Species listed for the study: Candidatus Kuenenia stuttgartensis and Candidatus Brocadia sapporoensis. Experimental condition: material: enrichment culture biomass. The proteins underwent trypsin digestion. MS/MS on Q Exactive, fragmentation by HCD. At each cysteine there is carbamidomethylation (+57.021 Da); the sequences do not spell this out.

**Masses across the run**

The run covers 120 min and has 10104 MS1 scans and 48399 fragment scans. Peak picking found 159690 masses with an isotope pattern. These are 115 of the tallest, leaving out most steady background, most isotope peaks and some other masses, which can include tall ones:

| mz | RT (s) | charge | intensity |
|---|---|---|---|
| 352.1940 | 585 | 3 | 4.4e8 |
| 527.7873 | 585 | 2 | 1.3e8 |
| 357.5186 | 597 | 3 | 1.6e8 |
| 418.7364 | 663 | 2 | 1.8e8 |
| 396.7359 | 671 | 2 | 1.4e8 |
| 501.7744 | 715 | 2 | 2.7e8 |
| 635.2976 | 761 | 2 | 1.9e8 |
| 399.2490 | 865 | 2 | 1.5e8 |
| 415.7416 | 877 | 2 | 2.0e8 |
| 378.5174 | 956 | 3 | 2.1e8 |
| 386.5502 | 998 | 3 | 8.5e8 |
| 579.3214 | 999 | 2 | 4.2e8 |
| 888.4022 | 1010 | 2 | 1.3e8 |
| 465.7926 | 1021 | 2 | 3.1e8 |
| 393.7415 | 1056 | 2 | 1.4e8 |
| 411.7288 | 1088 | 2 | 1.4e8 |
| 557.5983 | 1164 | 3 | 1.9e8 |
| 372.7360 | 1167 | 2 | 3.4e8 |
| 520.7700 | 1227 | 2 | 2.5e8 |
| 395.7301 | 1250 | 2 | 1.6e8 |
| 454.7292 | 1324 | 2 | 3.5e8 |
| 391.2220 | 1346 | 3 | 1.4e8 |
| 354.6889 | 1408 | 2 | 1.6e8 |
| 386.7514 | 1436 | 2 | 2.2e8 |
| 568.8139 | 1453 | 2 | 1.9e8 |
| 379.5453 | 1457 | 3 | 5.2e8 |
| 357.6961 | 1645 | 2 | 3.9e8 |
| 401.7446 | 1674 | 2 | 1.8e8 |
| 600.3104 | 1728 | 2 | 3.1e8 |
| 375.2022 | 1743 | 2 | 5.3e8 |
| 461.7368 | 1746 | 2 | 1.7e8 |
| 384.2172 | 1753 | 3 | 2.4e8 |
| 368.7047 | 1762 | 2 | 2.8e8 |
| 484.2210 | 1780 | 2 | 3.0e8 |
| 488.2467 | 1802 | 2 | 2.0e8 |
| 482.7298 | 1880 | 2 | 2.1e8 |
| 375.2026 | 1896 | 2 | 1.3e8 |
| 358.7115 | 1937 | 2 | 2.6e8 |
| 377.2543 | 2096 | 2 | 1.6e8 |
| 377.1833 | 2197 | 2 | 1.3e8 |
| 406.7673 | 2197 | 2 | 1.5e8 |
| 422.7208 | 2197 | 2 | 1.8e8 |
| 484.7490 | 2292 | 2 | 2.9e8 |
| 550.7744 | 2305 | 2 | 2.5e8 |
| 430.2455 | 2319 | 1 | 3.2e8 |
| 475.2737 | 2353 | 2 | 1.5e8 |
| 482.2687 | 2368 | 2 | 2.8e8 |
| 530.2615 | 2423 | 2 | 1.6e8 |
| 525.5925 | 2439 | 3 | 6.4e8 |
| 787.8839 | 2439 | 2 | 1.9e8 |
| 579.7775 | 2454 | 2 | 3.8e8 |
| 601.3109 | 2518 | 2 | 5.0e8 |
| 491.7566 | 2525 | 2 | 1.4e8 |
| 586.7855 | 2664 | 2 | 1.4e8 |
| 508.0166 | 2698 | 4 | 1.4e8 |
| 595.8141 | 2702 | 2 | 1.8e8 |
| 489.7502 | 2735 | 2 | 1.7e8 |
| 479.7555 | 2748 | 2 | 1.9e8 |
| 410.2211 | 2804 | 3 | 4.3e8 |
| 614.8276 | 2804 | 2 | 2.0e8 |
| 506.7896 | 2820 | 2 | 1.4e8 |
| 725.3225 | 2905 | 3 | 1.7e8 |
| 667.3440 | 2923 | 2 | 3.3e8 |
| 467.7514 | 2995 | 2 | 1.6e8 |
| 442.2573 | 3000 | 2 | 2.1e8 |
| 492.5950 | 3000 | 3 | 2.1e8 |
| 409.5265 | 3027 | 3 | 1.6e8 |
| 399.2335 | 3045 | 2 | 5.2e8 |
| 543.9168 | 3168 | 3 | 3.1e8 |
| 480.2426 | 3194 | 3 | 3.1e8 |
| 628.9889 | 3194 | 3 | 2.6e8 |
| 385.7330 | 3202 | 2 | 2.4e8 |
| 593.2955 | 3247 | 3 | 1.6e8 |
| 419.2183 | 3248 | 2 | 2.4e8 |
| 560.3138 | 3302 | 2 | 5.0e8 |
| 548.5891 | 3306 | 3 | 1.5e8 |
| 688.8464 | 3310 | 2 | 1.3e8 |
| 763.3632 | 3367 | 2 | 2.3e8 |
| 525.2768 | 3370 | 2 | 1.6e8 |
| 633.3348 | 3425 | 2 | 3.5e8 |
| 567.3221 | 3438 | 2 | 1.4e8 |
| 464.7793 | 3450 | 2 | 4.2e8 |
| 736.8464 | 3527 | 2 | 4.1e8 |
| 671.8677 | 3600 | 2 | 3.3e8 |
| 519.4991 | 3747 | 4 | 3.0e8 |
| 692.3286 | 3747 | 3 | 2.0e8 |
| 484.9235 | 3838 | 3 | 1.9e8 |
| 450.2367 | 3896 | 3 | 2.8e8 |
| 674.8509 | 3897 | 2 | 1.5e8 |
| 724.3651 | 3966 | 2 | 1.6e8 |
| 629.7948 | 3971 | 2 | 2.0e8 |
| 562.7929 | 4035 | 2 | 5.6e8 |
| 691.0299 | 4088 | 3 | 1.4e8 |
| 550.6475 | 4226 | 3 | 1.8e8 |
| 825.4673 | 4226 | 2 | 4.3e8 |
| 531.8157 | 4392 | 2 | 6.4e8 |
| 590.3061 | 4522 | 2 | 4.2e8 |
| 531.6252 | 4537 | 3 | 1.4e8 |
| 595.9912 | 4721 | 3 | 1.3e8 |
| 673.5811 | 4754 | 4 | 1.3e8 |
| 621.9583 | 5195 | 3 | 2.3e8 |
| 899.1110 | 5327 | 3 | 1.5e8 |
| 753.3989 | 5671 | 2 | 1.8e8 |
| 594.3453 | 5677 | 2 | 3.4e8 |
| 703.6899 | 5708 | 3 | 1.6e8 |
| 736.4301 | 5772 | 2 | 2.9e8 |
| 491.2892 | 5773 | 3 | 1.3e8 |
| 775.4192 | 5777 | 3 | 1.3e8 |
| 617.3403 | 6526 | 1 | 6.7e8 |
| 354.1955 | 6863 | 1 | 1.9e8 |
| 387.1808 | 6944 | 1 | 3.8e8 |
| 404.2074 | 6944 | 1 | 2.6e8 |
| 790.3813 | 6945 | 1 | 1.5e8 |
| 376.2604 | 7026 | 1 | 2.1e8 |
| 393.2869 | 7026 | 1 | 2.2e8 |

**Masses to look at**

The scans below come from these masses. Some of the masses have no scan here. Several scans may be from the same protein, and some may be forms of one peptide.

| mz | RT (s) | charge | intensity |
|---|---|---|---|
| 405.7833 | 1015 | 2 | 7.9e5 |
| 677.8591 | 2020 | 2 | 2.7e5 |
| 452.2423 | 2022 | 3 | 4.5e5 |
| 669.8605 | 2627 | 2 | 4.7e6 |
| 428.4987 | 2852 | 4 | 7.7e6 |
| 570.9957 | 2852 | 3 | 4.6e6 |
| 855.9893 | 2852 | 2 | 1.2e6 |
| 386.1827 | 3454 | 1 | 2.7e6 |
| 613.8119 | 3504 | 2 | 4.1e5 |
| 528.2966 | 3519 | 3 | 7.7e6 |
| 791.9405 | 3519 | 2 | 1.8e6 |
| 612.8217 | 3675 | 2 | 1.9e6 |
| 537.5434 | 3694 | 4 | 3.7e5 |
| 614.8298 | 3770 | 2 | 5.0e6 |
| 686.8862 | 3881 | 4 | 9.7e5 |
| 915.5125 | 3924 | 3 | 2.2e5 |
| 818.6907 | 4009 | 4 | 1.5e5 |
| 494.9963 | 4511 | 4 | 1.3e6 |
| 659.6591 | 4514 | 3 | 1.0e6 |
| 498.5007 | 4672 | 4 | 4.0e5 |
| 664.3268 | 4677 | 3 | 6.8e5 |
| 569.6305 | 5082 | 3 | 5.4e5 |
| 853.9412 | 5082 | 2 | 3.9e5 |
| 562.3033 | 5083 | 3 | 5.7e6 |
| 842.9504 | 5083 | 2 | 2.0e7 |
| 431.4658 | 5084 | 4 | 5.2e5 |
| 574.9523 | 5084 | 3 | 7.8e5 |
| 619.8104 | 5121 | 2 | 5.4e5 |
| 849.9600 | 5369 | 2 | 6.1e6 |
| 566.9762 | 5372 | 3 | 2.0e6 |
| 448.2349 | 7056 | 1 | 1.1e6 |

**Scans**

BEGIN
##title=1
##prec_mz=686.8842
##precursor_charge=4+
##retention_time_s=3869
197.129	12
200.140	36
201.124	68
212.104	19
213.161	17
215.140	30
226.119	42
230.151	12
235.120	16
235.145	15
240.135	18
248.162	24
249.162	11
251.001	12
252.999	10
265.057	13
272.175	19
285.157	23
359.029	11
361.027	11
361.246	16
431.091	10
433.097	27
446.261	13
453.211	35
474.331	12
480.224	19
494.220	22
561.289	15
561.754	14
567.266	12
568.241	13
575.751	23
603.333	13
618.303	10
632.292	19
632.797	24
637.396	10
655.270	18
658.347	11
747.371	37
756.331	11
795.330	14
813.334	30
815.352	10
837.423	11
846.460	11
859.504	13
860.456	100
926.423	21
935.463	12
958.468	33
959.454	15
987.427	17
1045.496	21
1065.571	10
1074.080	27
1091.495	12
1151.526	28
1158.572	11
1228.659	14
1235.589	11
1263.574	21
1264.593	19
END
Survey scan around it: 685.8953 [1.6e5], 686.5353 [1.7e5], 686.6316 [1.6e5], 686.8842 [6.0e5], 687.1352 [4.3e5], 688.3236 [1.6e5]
Assigned peaks:
  230.15 y2-H2O
  248.16 y2
  285.16 b3
  361.25 y3
  474.33 y4
  603.33 b17+++
  637.40 y5
  846.46 y14++
  1074.08 y19++
  1228.66 y10
Ranking:
- GQVLAKPGSITPHTKYEAEVYILTK isolated at M+1: high
Protein: Elongation factor Tu (tufA, Q1Q123, Kuenenia stuttgartiensis)

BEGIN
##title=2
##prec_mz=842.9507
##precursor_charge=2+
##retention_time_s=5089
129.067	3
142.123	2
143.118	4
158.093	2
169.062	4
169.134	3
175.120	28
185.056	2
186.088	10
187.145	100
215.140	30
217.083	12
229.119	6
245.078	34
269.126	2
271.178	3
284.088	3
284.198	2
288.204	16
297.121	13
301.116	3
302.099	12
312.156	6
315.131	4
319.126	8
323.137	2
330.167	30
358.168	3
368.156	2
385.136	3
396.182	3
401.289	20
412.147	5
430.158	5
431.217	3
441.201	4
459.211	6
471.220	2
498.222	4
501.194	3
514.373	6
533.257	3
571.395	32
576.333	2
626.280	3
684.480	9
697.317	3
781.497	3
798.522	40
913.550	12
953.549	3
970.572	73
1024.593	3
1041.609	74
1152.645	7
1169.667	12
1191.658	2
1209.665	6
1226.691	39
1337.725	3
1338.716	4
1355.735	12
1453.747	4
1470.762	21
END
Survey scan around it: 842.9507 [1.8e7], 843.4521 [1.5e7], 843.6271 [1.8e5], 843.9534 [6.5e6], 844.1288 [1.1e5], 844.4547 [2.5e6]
Assigned peaks:
  129.07 AG internal
  158.09 y1-NH3
  175.12 y1
  186.09 GQ internal
  187.15 a2
  215.14 b2
  217.08 DE-CO internal
  229.12 LD internal
  245.08 DE internal
  271.18 y2-NH3
  284.09 DEG-H2O internal
  284.20 LGL internal
  288.20 y2
  297.12 EGQ-H2O internal
  302.10 DEG internal
  312.16 b3-H2O
  315.13 EGQ internal
  330.17 b3
  401.29 y3
  430.16 DEGQ internal
  431.22 a4
  441.20 b4-H2O
  459.21 b4
  498.22 b5-H2O
  514.37 y4
  571.40 y5
  576.33 y11-H2O++
  626.28 b6-H2O
  684.48 y6
  697.32 b7-H2O
  781.50 y7-NH3
  798.52 y7
  913.55 y8
  953.55 y9-NH3
  970.57 y9
  1041.61 y10
  1152.65 y11-NH3
  1169.67 y11
  1209.67 y12-NH3
  1226.69 y12
  1337.73 y13-H2O
  1338.72 y13-NH3
  1355.74 y13
  1470.76 y14
Ranking:
- TLDEGQAGDNLGLLLR: very high
Protein: Elongation factor Tu (tufA, Q1Q123, Kuenenia stuttgartiensis)

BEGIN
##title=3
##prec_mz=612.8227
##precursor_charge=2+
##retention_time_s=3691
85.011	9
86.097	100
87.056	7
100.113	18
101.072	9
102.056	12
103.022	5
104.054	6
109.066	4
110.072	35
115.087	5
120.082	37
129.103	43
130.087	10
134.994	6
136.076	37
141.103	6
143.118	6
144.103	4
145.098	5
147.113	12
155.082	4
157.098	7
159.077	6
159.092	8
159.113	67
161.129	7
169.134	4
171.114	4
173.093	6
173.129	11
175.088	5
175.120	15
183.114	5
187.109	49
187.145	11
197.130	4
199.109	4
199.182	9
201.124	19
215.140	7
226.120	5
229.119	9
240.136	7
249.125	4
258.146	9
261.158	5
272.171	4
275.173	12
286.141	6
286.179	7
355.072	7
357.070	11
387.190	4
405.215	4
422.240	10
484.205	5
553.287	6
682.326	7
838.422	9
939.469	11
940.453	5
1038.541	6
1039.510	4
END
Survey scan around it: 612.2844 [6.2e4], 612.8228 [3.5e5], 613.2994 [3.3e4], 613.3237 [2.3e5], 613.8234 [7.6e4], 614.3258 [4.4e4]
Assigned peaks: -
Ranking: not identified

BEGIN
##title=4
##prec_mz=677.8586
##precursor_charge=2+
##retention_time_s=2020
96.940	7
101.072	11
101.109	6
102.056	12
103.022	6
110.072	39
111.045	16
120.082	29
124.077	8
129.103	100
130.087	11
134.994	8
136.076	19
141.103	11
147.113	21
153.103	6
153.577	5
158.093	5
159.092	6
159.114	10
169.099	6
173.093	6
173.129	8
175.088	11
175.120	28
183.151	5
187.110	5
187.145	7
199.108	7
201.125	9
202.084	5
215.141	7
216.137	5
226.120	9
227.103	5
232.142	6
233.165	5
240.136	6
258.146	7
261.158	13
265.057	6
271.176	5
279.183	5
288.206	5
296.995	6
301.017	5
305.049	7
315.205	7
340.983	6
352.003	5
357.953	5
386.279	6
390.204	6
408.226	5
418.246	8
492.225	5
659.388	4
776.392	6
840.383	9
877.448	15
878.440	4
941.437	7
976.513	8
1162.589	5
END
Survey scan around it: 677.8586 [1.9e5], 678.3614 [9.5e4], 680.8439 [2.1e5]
Assigned peaks:
  101.11 a1
  102.06 imm. E
  120.08 imm. F
  129.10 y1-H2O
  130.09 y1-NH3
  147.11 y1
  199.11 b2-NH3
  216.14 b2
  261.16 y2
  315.21 b3
  408.23 y3
  776.39 y7-CH4SO
  840.38 y7
  877.45 y8-CH4SO
  941.44 y8
  976.51 y9-CH4SO
Ranking:
- KSVVTGVEM(ox)FNK: very high
Protein: Elongation factor Tu (tufA, Q1Q123, Kuenenia stuttgartiensis)

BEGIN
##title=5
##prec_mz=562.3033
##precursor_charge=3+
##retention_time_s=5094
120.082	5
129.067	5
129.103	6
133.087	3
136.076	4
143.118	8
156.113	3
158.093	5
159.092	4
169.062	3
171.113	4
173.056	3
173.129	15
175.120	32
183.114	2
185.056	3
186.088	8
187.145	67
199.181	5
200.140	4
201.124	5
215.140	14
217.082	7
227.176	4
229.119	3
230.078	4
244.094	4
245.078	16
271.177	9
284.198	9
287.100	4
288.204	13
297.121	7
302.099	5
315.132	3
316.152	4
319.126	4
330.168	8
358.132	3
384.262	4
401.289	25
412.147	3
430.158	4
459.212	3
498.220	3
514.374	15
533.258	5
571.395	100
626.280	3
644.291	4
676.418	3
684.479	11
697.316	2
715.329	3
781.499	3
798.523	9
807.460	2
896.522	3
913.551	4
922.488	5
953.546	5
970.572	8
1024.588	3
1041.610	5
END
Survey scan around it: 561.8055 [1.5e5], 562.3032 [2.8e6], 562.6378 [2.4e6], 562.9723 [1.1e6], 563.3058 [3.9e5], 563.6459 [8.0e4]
Same neutral mass as scan 2, at another charge and at about the same time. Shared peaks include scan 2's y3, y4, y5, y6, y7, y8, y9 and y10.
Assigned peaks:
  129.07 AG internal
  143.12 LG-CO internal
  158.09 y1-NH3
  171.11 LG internal
  173.06 GD internal
  175.12 y1
  186.09 GQ internal
  187.15 a2
  199.18 LL-CO internal
  201.12 LD-CO internal
  215.14 b2
  217.08 DE-CO internal
  227.18 LL internal
  229.12 LD internal
  230.08 DN internal
  244.09 AGD internal
  245.08 DE internal
  271.18 y2-NH3
  284.20 LGL internal
  287.10 GDN internal
  288.20 y2
  297.12 EGQ-H2O internal
  302.10 DEG internal
  315.13 EGQ internal
  330.17 b3
  384.26 y3-NH3
  401.29 y3
  430.16 DEGQ internal
  459.21 b4
  498.22 b5-H2O
  514.37 y4
  571.40 y5
  626.28 b6-H2O
  644.29 b6
  684.48 y6
  697.32 b7-H2O
  715.33 b7
  781.50 y7-NH3
  798.52 y7
  896.52 y8-NH3
  913.55 y8
  953.55 y9-NH3
  970.57 y9
  1024.59 y10-NH3
  1041.61 y10
Ranking:
- TLDEGQAGDNLGLLLR: very high
Protein: Elongation factor Tu (tufA, Q1Q123, Kuenenia stuttgartiensis)

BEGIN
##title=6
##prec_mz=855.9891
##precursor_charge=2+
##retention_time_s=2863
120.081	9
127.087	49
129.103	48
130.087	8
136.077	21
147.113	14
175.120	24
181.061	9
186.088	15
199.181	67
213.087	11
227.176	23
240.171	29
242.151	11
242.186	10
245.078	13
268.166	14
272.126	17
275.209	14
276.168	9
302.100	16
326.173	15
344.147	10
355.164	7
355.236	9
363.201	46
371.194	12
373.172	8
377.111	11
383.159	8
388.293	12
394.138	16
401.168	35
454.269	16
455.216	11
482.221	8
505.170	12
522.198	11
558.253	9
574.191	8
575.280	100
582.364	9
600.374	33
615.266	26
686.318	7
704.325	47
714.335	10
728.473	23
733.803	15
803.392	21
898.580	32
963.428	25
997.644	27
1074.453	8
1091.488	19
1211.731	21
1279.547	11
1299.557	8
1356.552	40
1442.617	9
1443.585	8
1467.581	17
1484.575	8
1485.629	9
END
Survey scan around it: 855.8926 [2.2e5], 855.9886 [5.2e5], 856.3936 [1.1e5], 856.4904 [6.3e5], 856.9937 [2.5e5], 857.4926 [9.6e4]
Assigned peaks:
  129.10 a2
  130.09 y1-NH3
  147.11 y1
  272.13 b3
  275.21 y2
  302.10 GDE internal
  326.17 PDI internal
  344.15 DEV internal
  371.19 DVVG internal
  373.17 a4
  383.16 b4-H2O
  388.29 y3
  401.17 b4
  454.27 IKPD internal
  582.36 y5-H2O
  600.37 y5
  615.27 b6
  714.34 b7
  728.47 y6
  898.58 y8
  997.64 y9
  1211.73 y11
Ranking:
- VGDEVDVVGIKPDIKK: very high
Protein: Elongation factor Tu (tufA, Q1Q123, Kuenenia stuttgartiensis)

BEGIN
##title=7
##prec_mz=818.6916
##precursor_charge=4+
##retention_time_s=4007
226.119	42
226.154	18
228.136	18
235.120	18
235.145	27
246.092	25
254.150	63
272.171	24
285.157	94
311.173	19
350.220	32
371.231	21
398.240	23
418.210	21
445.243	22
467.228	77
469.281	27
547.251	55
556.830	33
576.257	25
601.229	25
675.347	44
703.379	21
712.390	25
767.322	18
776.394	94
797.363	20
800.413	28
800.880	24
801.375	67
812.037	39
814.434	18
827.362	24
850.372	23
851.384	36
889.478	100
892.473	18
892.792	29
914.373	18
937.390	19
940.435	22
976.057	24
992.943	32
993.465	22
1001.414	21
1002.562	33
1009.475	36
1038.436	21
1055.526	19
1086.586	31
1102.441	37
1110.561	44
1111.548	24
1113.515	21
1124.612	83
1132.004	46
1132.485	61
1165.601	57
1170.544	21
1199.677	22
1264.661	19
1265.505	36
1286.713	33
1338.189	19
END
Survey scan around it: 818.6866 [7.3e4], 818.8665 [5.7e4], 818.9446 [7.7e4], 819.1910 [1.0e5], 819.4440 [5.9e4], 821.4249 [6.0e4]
Assigned peaks:
  285.16 b3
  398.24 b4
  418.21 y4
  445.24 y8++
  469.28 b5
  547.25 y5
  675.35 y6
  776.39 y7
  814.43 parent-NH3++++
  889.48 y8
  892.47 y24+++
  1002.56 y9
  1110.56 y19++
  1286.71 b13
  1338.19 y24++
Ranking:
- GQVLAKPGSITPHTKYEAEVYILTKEEGGR: high
Protein: Elongation factor Tu (tufA, Q1Q123, Kuenenia stuttgartiensis)

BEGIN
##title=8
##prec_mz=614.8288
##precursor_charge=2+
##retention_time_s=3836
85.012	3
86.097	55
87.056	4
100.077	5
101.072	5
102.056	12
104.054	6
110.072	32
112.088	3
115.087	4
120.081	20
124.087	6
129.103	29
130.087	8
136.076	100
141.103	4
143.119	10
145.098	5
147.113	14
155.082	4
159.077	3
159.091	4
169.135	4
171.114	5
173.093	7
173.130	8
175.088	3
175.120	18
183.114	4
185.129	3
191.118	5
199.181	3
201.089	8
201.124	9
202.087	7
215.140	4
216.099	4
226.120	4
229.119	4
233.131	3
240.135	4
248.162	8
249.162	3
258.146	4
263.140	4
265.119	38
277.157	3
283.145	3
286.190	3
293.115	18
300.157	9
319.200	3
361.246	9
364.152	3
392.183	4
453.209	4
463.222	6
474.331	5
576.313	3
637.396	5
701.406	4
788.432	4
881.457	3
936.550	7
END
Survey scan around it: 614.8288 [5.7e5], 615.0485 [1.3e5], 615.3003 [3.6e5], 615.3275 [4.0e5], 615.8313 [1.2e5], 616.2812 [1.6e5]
Assigned peaks:
  86.10 imm. L/I
  102.06 imm. E
  129.10 y1-H2O
  130.09 y1-NH3
  136.08 imm. Y
  147.11 y1
  173.09 EA-CO internal
  201.09 EA internal
  201.12 EV-CO internal
  215.14 LT internal
  229.12 EV internal
  248.16 y2
  249.16 YI-CO internal
  263.14 VY internal
  265.12 a2
  277.16 YI internal
  293.12 b2
  300.16 AEV internal
  319.20 y5++
  361.25 y3
  364.15 b3
  392.18 EVY internal
  463.22 AEVY internal
  474.33 y4
  637.40 y5
  936.55 y8
Ranking:
- YEAEVYILTK: very high
Protein: Elongation factor Tu (tufA, Q1Q123, Kuenenia stuttgartiensis)

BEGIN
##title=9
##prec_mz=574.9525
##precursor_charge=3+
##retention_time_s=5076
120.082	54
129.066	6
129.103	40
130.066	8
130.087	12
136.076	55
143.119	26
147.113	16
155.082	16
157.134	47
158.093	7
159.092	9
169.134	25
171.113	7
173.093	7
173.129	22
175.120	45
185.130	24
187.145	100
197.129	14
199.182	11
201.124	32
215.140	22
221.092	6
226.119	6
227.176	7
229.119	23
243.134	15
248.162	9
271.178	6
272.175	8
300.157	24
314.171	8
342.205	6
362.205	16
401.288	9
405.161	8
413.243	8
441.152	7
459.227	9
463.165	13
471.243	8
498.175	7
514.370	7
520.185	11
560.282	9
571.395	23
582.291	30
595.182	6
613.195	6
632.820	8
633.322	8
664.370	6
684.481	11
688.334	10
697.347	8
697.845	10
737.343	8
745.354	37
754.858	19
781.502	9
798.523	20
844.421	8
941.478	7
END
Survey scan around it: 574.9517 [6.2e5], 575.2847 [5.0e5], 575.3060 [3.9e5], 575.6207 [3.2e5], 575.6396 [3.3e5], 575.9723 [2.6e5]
Compared with scan 5, the neutral mass is about 37.95 Da heavier. Shared peaks include that scan's b2, y1, y3, y4, y5, y6 and y7.
Assigned peaks:
  158.09 y1-NH3
  175.12 y1
  187.15 a2
  197.13 b2-H2O
  215.14 b2
  271.18 y2-NH3
  401.29 y3
  514.37 y4
  571.40 y5
  632.82 y12++
  633.32 y12++ iso1
  684.48 y6
  688.33 y13-H2O++
  697.35 y13++
  697.85 y13++ iso1
  754.86 y14++
  781.50 y7-NH3
  798.52 y7
Ranking:
- TLDEGQAGDNLGLLLR plus a calcium ion in place of two protons (+37.947 Da), site not determined: high
Protein: Elongation factor Tu (tufA, Q1Q123, Kuenenia stuttgartiensis)

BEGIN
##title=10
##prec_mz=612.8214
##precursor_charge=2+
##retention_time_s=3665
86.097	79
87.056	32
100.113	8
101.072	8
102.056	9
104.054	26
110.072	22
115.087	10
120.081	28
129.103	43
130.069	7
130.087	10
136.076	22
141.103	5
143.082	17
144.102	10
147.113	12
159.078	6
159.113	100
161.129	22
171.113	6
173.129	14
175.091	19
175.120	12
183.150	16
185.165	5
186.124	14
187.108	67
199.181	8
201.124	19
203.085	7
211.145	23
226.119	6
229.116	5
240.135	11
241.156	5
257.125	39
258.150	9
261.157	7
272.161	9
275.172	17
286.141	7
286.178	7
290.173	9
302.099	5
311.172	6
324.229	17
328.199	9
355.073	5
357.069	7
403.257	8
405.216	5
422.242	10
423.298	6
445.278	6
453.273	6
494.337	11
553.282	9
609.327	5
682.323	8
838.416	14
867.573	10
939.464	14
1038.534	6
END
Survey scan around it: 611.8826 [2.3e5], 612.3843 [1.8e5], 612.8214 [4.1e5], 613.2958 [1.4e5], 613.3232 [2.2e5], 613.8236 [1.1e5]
Assigned peaks: -
Ranking: no confident match

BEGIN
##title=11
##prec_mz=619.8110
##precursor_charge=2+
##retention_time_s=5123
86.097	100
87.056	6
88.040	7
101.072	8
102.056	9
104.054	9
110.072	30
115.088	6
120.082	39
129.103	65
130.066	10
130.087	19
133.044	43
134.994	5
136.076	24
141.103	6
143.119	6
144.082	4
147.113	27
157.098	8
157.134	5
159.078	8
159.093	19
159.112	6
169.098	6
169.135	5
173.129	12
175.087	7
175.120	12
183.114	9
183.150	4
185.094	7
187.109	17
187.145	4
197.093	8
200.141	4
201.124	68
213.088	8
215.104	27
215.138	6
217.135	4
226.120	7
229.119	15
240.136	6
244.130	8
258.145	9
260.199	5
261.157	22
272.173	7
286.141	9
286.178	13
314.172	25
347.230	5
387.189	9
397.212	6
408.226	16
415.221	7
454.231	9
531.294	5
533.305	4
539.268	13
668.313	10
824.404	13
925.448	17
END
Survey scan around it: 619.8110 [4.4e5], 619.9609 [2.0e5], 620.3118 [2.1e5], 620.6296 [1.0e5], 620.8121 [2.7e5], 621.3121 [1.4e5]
Against scan 4, the neutral mass is about 116.10 Da lighter. The peaks in common include scan 4's y1, y2 and y3.
Assigned peaks:
  87.06 imm. N
  88.04 a1
  102.06 imm. E
  104.05 imm. M
  120.08 imm. F
  129.10 y1-H2O
  130.09 y1-NH3
  147.11 y1
  187.11 a2
  197.09 b2-H2O
  215.10 b2
  240.14 VTG-H2O internal
  244.13 y2-NH3
  258.15 VTG internal
  261.16 y2
  286.14 GVE internal
  286.18 a3
  314.17 b3
  387.19 TGVE internal
  397.21 b4-H2O
  408.23 y3
  415.22 b4
  454.23 b5-H2O
  539.27 y4
  668.31 y5
  824.40 y7
  925.45 y8
Ranking:
- (fo)-SVVTGVEMFNK: moderate
- S(fo)VVTGVEMFNK: very low
The doubt is over which residue is modified.
Protein: Elongation factor Tu (tufA, Q1Q123, Kuenenia stuttgartiensis)

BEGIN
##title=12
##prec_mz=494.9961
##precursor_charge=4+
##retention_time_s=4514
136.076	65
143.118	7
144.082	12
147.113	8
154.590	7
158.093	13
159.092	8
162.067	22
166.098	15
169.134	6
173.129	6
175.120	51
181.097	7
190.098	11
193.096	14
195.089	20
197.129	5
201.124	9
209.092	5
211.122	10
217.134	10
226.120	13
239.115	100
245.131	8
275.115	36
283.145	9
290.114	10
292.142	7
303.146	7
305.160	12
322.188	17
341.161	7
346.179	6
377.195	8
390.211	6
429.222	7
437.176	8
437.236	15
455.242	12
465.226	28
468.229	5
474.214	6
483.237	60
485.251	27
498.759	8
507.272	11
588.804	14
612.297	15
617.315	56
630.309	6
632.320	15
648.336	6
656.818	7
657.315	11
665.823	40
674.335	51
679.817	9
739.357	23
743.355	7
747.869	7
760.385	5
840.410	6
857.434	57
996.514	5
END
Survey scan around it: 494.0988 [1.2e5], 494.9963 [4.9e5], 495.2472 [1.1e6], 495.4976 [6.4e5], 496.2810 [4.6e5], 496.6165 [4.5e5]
Assigned peaks:
  136.08 imm. Y
  158.09 y1-NH3
  175.12 y1
  211.12 a2
  217.13 PF-CO internal
  226.12 PQ internal
  239.12 b2
  245.13 PF internal
  305.16 y2-NH3
  322.19 y2
  346.18 TPF internal
  377.20 GYR internal
  429.22 y6++
  455.24 a4
  465.23 b4-H2O
  468.23 y3-NH3
  474.21 b8-NH3++
  483.24 b4
  485.25 y3
  498.76 y7-NH3++
  507.27 y7++
  588.80 y8++
  612.30 b5-H2O
  617.32 y9++
  630.31 b5
  632.32 y4
  665.82 y10-NH3++
  674.34 y10++
  739.36 y11-NH3++
  743.36 y5-NH3
  747.87 y11++
  760.39 y5
  840.41 y6-NH3
  857.43 y6
  996.51 y7-NH3
Ranking:
- HTPFFNGYRPQFYFR: very high
Protein: Elongation factor Tu (tufA, Q1Q123, Kuenenia stuttgartiensis)

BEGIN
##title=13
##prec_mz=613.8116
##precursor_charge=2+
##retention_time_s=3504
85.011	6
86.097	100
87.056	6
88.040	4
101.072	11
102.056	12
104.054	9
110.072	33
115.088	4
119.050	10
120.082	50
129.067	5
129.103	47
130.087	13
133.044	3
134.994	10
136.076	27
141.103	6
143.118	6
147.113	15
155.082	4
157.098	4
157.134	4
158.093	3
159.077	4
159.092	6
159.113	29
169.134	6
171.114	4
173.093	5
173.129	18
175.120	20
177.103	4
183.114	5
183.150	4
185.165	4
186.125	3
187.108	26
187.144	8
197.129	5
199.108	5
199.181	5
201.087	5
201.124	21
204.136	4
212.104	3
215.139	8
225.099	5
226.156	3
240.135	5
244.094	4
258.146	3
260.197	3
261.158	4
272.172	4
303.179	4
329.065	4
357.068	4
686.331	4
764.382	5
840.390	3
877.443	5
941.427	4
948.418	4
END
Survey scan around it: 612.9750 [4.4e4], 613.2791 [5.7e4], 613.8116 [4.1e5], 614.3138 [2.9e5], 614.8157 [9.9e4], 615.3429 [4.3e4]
Against scan 4, the neutral mass is about 128.09 Da lighter. The peaks in common include scan 4's y1, y2, y7 and y8. Shifted by that mass: scan 4's b3 to 187.11 (b2 here).
Assigned peaks:
  87.06 imm. N
  102.06 imm. E
  104.05 imm. M
  120.08 imm. F
  129.10 y1-H2O
  130.09 y1-NH3
  147.11 y1
  159.11 a2
  187.11 b2
  240.14 VTG-H2O internal
  258.15 VTG internal
  261.16 y2
  840.39 y7
  877.44 y8-CH4SO
  941.43 y8
Ranking:
- SVVTGVEM(ox)FNK: very high
Protein: Elongation factor Tu (tufA, Q1Q123, Kuenenia stuttgartiensis)

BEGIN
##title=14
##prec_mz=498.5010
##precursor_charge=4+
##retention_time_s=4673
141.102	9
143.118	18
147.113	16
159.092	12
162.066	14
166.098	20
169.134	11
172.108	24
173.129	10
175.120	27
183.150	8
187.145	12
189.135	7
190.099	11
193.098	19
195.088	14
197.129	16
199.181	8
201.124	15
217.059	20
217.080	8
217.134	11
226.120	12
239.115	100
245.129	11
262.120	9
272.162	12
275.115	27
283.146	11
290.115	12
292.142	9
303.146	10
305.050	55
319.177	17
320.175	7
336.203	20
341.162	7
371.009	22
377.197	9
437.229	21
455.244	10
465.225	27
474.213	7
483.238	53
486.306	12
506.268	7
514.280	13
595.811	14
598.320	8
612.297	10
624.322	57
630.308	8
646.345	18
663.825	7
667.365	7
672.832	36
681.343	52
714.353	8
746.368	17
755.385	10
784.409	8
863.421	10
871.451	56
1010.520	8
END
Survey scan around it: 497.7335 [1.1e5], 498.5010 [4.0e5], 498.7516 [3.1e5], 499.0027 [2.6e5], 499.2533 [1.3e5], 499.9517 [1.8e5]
Against scan 12, this peptide measures about 14.02 Da heavier. The peaks in common include scan 12's b2, b4 and b5. Shifted by that mass, divided by the ion's charge: that scan's y1 to 189.14, y2 to 336.20, y6 to 871.45, y7++ to 514.28, y8++ to 595.81.
Assigned peaks:
  172.11 y1-NH3
  189.14 y1
  217.13 PF-CO internal
  226.12 PQ internal
  239.12 b2
  245.13 PF internal
  262.12 FN internal
  319.18 y2-NH3
  320.18 YR internal
  336.20 y2
  377.20 GYR internal
  455.24 a4
  465.23 b4-H2O
  483.24 b4
  514.28 y7++
  595.81 y8++
  612.30 b5-H2O
  624.32 y9++
  630.31 b5
  672.83 y10-NH3++
  681.34 y10++
  746.37 y11-NH3++
  871.45 y6
  1010.52 y7-NH3
Ranking:
- HTPFFNGYRPQFYFR(me): high
Protein: Elongation factor Tu (tufA, Q1Q123, Kuenenia stuttgartiensis)

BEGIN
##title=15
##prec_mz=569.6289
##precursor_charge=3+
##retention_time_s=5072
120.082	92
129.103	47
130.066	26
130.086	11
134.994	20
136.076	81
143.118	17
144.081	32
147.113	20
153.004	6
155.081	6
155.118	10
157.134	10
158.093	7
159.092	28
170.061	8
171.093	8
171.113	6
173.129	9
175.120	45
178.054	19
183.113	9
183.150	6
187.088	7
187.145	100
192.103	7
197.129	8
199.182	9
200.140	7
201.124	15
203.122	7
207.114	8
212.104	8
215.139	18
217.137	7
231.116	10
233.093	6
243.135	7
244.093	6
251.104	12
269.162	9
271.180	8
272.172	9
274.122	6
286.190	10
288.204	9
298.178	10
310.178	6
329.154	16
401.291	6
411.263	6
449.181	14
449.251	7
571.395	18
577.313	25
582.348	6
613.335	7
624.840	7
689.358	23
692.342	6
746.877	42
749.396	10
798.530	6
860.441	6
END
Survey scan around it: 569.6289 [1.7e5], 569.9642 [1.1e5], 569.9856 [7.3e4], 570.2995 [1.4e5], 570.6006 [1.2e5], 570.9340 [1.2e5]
Against scan 5, the neutral mass is about 21.98 Da heavier. Shared peaks include scan 5's b2, y1, y2, y3, y5 and y7.
Assigned peaks:
  158.09 y1-NH3
  175.12 y1
  187.15 a2
  197.13 b2-H2O
  215.14 b2
  271.18 y2-NH3
  288.20 y2
  401.29 y3
  571.40 y5
  624.84 y12++
  689.36 y13++
  746.88 y14++
  798.53 y7
Ranking:
- TLDEGQAGDNLGLLLR with a sodium ion in place of a proton (+21.982 Da); the site is not settled: high
Protein: Elongation factor Tu (tufA, Q1Q123, Kuenenia stuttgartiensis)

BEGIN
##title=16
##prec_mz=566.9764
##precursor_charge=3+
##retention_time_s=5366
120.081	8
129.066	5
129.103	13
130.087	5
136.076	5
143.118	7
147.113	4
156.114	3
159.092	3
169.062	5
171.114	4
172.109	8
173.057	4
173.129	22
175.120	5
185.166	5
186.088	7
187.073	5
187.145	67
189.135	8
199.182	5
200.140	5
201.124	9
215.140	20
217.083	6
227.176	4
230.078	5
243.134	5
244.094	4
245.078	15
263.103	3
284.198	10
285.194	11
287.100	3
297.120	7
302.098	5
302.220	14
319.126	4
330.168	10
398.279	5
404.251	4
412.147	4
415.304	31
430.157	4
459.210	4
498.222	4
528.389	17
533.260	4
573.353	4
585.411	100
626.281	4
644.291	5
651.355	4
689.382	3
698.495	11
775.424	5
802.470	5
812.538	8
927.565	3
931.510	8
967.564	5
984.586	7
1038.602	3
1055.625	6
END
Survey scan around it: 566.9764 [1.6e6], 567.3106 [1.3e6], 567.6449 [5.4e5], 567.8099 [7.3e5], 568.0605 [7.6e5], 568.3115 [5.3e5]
Against scan 5, this peptide measures about 14.02 Da heavier. Recurring here: scan 5's b2, b3, b4 and b6. Moved by the same mass: that scan's y1 to 189.14, y2 to 302.22, y3 to 415.30, y4 to 528.39, y5 to 585.41.
Assigned peaks:
  129.07 AG internal
  143.12 LG-CO internal
  169.06 EG-H2O internal
  171.11 LG internal
  172.11 y1-NH3
  173.06 GD internal
  186.09 GQ internal
  187.07 EG internal
  187.15 a2
  189.14 y1
  199.18 LL-CO internal
  215.14 b2
  217.08 DE-CO internal
  227.18 LL internal
  230.08 DN internal
  244.09 AGD internal
  245.08 DE internal
  284.20 LGL internal
  285.19 y2-NH3
  287.10 GDN internal
  302.10 DEG internal
  302.22 y2
  330.17 b3
  398.28 y3-NH3
  415.30 y3
  430.16 DEGQ internal
  459.21 b4
  498.22 b5-H2O
  528.39 y4
  585.41 y5
  626.28 b6-H2O
  644.29 b6
  698.50 y6
  812.54 y7
  927.57 y8
  967.56 y9-NH3
  984.59 y9
  1038.60 y10-NH3
  1055.63 y10
Ranking:
- TLDEGQAGDNLGLLLR(me): high
Protein: Elongation factor Tu (tufA, Q1Q123, Kuenenia stuttgartiensis)

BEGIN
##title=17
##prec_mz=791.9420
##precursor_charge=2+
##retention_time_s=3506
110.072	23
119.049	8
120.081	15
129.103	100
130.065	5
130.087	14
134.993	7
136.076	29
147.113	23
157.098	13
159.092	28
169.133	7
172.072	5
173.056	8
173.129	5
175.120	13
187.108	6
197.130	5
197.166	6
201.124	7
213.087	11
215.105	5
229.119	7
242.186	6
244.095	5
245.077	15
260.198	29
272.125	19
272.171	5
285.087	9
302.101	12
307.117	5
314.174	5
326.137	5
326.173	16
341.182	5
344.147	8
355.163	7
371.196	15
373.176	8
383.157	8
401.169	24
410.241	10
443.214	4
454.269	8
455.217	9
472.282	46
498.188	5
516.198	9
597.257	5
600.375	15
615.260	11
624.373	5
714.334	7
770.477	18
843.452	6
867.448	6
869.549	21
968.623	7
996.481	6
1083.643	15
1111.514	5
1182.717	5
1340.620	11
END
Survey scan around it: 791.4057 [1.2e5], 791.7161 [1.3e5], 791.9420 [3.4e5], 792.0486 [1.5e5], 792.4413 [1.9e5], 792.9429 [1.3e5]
Relative to scan 6, this peptide measures about 128.09 Da lighter. Shared peaks include scan 6's b3, b4, b6, b7 and y1. Moved by the same mass: scan 6's y3 to 260.20 (y2 here), y5 to 472.28 (y4 here), y6 to 600.38 (y5 here), y8 to 770.48 (y7 here), y9 to 869.55 (y8 here).
Assigned peaks:
  129.10 a2
  130.09 y1-NH3
  147.11 y1
  157.10 b2
  173.06 GD internal
  187.11 VD-CO internal
  201.12 EV-CO internal
  213.09 PD internal
  215.11 VD internal
  229.12 EV internal
  245.08 DE internal
  260.20 y2
  272.13 b3
  302.10 GDE internal
  314.17 VDV internal
  326.14 DEV-H2O internal
  326.17 PDI internal
  341.18 KPD internal
  344.15 DEV internal
  371.20 DVVG internal
  373.18 a4
  383.16 b4-H2O
  401.17 b4
  443.21 EVDV internal
  454.27 y4-H2O
  472.28 y4
  597.26 b6-H2O
  600.38 y5
  615.26 b6
  714.33 b7
  770.48 y7
  869.55 y8
  968.62 y9
  1083.64 y10
  1182.72 y11
Ranking:
- VGDEVDVVGIKPDIK: very high
Protein: Elongation factor Tu (tufA, Q1Q123, Kuenenia stuttgartiensis)
Looks chimeric with: KITQDEFTEMAIR/2 at m/z 791.41, with y1 175.12, b2 242.19, y7 867.45, y8 996.48, y9 1111.51, y11 1340.62

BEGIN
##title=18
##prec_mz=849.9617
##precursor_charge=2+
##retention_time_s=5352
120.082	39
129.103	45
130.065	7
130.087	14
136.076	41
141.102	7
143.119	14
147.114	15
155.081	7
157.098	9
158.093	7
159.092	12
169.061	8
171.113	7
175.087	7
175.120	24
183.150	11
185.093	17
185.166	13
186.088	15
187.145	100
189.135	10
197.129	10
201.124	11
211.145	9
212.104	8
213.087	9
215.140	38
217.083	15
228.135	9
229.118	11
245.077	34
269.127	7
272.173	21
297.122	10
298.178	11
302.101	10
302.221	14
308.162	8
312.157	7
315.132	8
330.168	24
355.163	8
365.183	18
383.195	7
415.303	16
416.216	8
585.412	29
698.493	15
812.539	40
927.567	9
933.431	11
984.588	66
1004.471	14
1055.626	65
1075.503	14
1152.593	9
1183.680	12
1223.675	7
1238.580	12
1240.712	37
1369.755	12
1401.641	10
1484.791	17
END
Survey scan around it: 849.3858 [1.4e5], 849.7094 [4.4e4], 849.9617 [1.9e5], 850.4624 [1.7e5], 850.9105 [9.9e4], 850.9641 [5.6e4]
Same neutral mass as scan 16, in a different charge state and at about the same time. The peaks in common include that scan's y2, y3, y5, y6, y7, y8, y9 and y10.
Assigned peaks:
  143.12 LG-CO internal
  158.09 GQ-CO internal
  171.11 LG internal
  186.09 GQ internal
  187.15 a2
  189.14 y1
  197.13 b2-H2O
  201.12 LD-CO internal
  215.14 b2
  217.08 DE-CO internal
  228.14 NL internal
  229.12 LD internal
  245.08 DE internal
  297.12 EGQ-H2O internal
  302.10 DEG internal
  302.22 y2
  312.16 b3-H2O
  315.13 EGQ internal
  330.17 b3
  415.30 y3
  585.41 y5
  698.49 y6
  812.54 y7
  927.57 y8
  984.59 y9
  1055.63 y10
  1183.68 y11
  1223.68 y12-NH3
  1240.71 y12
  1369.76 y13
  1484.79 y14
Ranking:
- TLDEGQAGDNLGLLLR(me): moderate
Protein: Elongation factor Tu (tufA, Q1Q123, Kuenenia stuttgartiensis), if the peptide is right

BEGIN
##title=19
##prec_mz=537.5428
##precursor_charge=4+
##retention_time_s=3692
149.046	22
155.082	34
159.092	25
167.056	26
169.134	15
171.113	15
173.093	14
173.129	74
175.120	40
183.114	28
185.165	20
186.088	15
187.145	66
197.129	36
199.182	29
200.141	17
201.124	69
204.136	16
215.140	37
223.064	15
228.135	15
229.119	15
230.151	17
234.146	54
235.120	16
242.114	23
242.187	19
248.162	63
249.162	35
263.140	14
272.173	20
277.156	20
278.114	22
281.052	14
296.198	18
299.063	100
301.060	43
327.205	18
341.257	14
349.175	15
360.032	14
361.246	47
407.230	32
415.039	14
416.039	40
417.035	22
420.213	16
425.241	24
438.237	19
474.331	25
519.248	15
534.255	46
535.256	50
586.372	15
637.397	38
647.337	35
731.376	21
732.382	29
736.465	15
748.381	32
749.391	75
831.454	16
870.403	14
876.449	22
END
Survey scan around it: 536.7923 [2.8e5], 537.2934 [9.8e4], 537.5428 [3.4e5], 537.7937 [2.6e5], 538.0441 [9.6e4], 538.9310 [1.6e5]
Against scan 8, this peptide measures about 918.50 Da heavier. The peaks in common include scan 8's y2, y3, y4 and y5.
Assigned peaks:
  155.08 b2
  230.15 y2-H2O
  242.11 b3
  248.16 y2
  361.25 y3
  438.24 b5-H2O
  474.33 y4
  637.40 y5
  736.47 y6
Ranking:
- PGSITPHTKYEAEVYILTK: high
Protein: Elongation factor Tu (tufA, Q1Q123, Kuenenia stuttgartiensis)

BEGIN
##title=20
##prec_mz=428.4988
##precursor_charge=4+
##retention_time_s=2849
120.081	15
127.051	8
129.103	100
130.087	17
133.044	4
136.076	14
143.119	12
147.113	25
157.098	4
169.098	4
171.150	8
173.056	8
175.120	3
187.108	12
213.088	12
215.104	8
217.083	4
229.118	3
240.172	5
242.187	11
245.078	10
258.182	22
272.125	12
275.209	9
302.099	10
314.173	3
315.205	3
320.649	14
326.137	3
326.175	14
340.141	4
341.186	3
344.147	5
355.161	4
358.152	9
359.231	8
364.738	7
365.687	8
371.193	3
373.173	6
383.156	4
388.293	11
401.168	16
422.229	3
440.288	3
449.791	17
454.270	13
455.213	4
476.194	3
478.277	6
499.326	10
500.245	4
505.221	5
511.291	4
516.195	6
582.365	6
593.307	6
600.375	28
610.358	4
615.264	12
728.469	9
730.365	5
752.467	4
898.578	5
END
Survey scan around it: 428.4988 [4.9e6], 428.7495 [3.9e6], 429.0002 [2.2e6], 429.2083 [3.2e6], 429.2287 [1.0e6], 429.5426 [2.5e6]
The same neutral mass as scan 6, at another charge and at about the same time. Shared peaks include that scan's b4, b6, y1, y2, y3, y5, y6 and y8.
Assigned peaks:
  129.10 a2
  130.09 y1-NH3
  147.11 y1
  157.10 b2
  173.06 GD internal
  187.11 VD-CO internal
  213.09 PD internal
  215.10 VD internal
  217.08 DE-CO internal
  229.12 EV internal
  242.19 IK internal
  245.08 DE internal
  258.18 y2-NH3
  272.13 b3
  275.21 y2
  302.10 GDE internal
  314.17 VDV internal
  326.14 DEV-H2O internal
  326.18 PDI internal
  341.19 KPD internal
  344.15 DEV internal
  364.74 y6++
  371.19 DVVG internal
  373.17 a4
  383.16 b4-H2O
  388.29 y3
  401.17 b4
  449.79 y8++
  454.27 IKPD internal
  499.33 y9++
  582.37 y5-H2O
  600.38 y5
  615.26 b6
  728.47 y6
  898.58 y8
Ranking:
- VGDEVDVVGIKPDIKK: very high
Protein: Elongation factor Tu (tufA, Q1Q123, Kuenenia stuttgartiensis)

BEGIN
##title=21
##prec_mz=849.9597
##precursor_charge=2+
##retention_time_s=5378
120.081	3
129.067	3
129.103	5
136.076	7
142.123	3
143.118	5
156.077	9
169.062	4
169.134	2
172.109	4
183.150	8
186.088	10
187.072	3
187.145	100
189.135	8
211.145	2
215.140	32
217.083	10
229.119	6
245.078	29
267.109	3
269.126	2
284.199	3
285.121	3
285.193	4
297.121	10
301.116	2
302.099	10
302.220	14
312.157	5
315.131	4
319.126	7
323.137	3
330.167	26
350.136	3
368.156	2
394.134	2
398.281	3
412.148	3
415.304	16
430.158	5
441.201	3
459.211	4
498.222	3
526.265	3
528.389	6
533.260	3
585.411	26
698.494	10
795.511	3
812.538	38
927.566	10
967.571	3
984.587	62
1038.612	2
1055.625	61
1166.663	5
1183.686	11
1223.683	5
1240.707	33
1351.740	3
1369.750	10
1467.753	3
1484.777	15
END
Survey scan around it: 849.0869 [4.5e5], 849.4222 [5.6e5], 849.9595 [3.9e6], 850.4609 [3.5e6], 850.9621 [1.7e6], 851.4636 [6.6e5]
Same neutral mass as scan 16, at another charge and at about the same time. Recurring here: scan 16's y3, y4, y5, y6, y7, y8, y9 and y10.
Assigned peaks:
  129.07 AG internal
  169.06 EG-H2O internal
  172.11 y1-NH3
  186.09 GQ internal
  187.07 EG internal
  187.15 a2
  189.14 y1
  215.14 b2
  217.08 DE-CO internal
  229.12 LD internal
  245.08 DE internal
  284.20 LGL internal
  285.19 y2-NH3
  297.12 EGQ-H2O internal
  302.10 DEG internal
  302.22 y2
  312.16 b3-H2O
  315.13 EGQ internal
  330.17 b3
  398.28 y3-NH3
  415.30 y3
  430.16 DEGQ internal
  441.20 b4-H2O
  459.21 b4
  498.22 b5-H2O
  528.39 y4
  585.41 y5
  698.49 y6
  795.51 y7-NH3
  812.54 y7
  927.57 y8
  984.59 y9
  1055.63 y10
  1166.66 y11-NH3
  1183.69 y11
  1223.68 y12-NH3
  1240.71 y12
  1351.74 y13-H2O
  1369.75 y13
  1467.75 y14-NH3
  1484.78 y14
Ranking:
- TLDEGQAGDNLGLLLR(me): high
Protein: Elongation factor Tu (tufA, Q1Q123, Kuenenia stuttgartiensis)

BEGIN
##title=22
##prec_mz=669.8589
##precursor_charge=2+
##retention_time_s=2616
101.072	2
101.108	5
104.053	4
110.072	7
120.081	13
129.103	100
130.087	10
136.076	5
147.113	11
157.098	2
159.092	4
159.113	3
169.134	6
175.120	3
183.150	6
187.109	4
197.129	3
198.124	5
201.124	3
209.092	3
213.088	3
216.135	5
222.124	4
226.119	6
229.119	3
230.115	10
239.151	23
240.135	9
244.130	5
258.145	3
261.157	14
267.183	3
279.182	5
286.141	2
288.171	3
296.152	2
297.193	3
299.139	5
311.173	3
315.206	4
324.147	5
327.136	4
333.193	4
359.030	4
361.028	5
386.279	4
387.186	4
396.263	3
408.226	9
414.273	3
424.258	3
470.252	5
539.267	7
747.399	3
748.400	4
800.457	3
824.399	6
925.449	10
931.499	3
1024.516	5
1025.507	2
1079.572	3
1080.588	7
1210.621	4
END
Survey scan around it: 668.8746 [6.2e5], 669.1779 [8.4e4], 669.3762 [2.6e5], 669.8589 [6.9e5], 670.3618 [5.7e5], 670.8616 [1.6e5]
Relative to scan 4, this peptide measures about 16.00 Da lighter. Shared peaks include that scan's b2, b3, y1, y2 and y3. Shifted by that mass: scan 4's y7 to 824.40, y8 to 925.45.
Assigned peaks:
  101.11 a1
  104.05 imm. M
  120.08 imm. F
  129.10 y1-H2O
  130.09 y1-NH3
  147.11 y1
  198.12 b2-H2O
  216.14 b2
  240.14 VTG-H2O internal
  244.13 y2-NH3
  258.15 VTG internal
  261.16 y2
  286.14 GVE internal
  297.19 b3-H2O
  315.21 b3
  386.28 a4
  387.19 TGVE internal
  396.26 b4-H2O
  408.23 y3
  414.27 b4
  539.27 y4
  800.46 b8
  824.40 y7
  925.45 y8
  931.50 b9
  1024.52 y9
  1210.62 y11
Ranking:
- KSVVTGVEMFNK: very high
Protein: Elongation factor Tu (tufA, Q1Q123, Kuenenia stuttgartiensis)

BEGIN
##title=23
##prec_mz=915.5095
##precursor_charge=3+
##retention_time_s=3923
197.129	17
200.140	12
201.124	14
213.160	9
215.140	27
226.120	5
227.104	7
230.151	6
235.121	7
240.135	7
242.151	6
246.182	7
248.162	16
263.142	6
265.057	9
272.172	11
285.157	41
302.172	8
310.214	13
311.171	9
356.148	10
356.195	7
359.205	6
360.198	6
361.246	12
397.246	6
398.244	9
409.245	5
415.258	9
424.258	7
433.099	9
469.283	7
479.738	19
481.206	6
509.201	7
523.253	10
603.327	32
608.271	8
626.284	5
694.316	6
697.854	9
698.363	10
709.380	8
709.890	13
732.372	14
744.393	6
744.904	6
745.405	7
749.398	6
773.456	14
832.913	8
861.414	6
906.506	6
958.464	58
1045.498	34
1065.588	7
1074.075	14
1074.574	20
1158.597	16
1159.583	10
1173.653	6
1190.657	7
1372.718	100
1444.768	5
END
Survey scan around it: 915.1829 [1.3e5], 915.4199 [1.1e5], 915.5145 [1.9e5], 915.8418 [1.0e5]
Assigned peaks:
  230.15 y2-H2O
  248.16 y2
  285.16 b3
  361.25 y3
  398.24 b4
  424.26 y7-H2O++
  469.28 b5
  1065.59 y9
  1074.08 y19++
  1074.57 y19++ iso1
  1173.65 y21++
Ranking:
- GQVLAKPGSITPHTKYEAEVYILTK isolated at M+1: high
Protein: Elongation factor Tu (tufA, Q1Q123, Kuenenia stuttgartiensis)

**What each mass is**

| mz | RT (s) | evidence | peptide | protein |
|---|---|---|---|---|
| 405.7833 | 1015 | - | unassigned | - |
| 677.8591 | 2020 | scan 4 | KSVVTGVEM(ox)FNK | tufA |
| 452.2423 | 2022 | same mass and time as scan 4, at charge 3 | KSVVTGVEM(ox)FNK | tufA |
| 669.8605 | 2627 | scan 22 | KSVVTGVEMFNK | tufA |
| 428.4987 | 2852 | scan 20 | VGDEVDVVGIKPDIKK | tufA |
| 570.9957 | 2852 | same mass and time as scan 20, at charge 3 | VGDEVDVVGIKPDIKK | tufA |
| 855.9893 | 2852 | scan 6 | VGDEVDVVGIKPDIKK | tufA |
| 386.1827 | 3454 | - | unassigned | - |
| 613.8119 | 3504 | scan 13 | SVVTGVEM(ox)FNK | tufA |
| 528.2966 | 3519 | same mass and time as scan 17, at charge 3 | VGDEVDVVGIKPDIK | tufA |
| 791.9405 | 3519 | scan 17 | VGDEVDVVGIKPDIK | tufA |
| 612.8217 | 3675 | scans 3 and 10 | unassigned | - |
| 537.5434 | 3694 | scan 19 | PGSITPHTKYEAEVYILTK | tufA |
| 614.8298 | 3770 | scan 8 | YEAEVYILTK | tufA |
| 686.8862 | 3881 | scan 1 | GQVLAKPGSITPHTKYEAEVYILTK isolated at M+1 | tufA |
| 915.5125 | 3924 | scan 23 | GQVLAKPGSITPHTKYEAEVYILTK isolated at M+1 | tufA |
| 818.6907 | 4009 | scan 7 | GQVLAKPGSITPHTKYEAEVYILTKEEGGR | tufA |
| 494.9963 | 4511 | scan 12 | HTPFFNGYRPQFYFR | tufA |
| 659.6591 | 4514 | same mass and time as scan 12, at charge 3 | HTPFFNGYRPQFYFR | tufA |
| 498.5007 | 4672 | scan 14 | HTPFFNGYRPQFYFR(me) | tufA |
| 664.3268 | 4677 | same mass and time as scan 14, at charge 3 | HTPFFNGYRPQFYFR(me) | tufA |
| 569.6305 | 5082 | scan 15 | TLDEGQAGDNLGLLLR + a sodium ion in place of a proton (+21.982 Da) (site open) | tufA |
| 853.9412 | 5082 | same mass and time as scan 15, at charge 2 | TLDEGQAGDNLGLLLR plus a sodium ion in place of a proton (+21.982 Da), site not determined | tufA |
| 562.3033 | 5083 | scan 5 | TLDEGQAGDNLGLLLR | tufA |
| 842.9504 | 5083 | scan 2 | TLDEGQAGDNLGLLLR | tufA |
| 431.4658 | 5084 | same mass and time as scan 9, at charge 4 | TLDEGQAGDNLGLLLR with a calcium ion in place of two protons (+37.947 Da); the site is not settled | tufA |
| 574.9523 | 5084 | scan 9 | TLDEGQAGDNLGLLLR and a calcium ion in place of two protons (+37.947 Da), position not fixed by the fragments | tufA |
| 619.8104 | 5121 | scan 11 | (fo)-SVVTGVEMFNK (site uncertain) | tufA |
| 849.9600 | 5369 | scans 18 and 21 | TLDEGQAGDNLGLLLR(me) | tufA |
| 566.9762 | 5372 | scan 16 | TLDEGQAGDNLGLLLR(me) | tufA |
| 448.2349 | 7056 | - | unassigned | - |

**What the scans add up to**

- Scans 1, 2, 4, 5, 6, 7, 8, 9, 11, 12, 13, 14, 15, 16, 17, 19, 20, 21, 22 and 23: 10 peptides of Elongation factor Tu (tufA, Q1Q123, Kuenenia stuttgartiensis). These scans cover residues 244-286 and 296-340 of its 400 residues. Scan 18 may belong here too.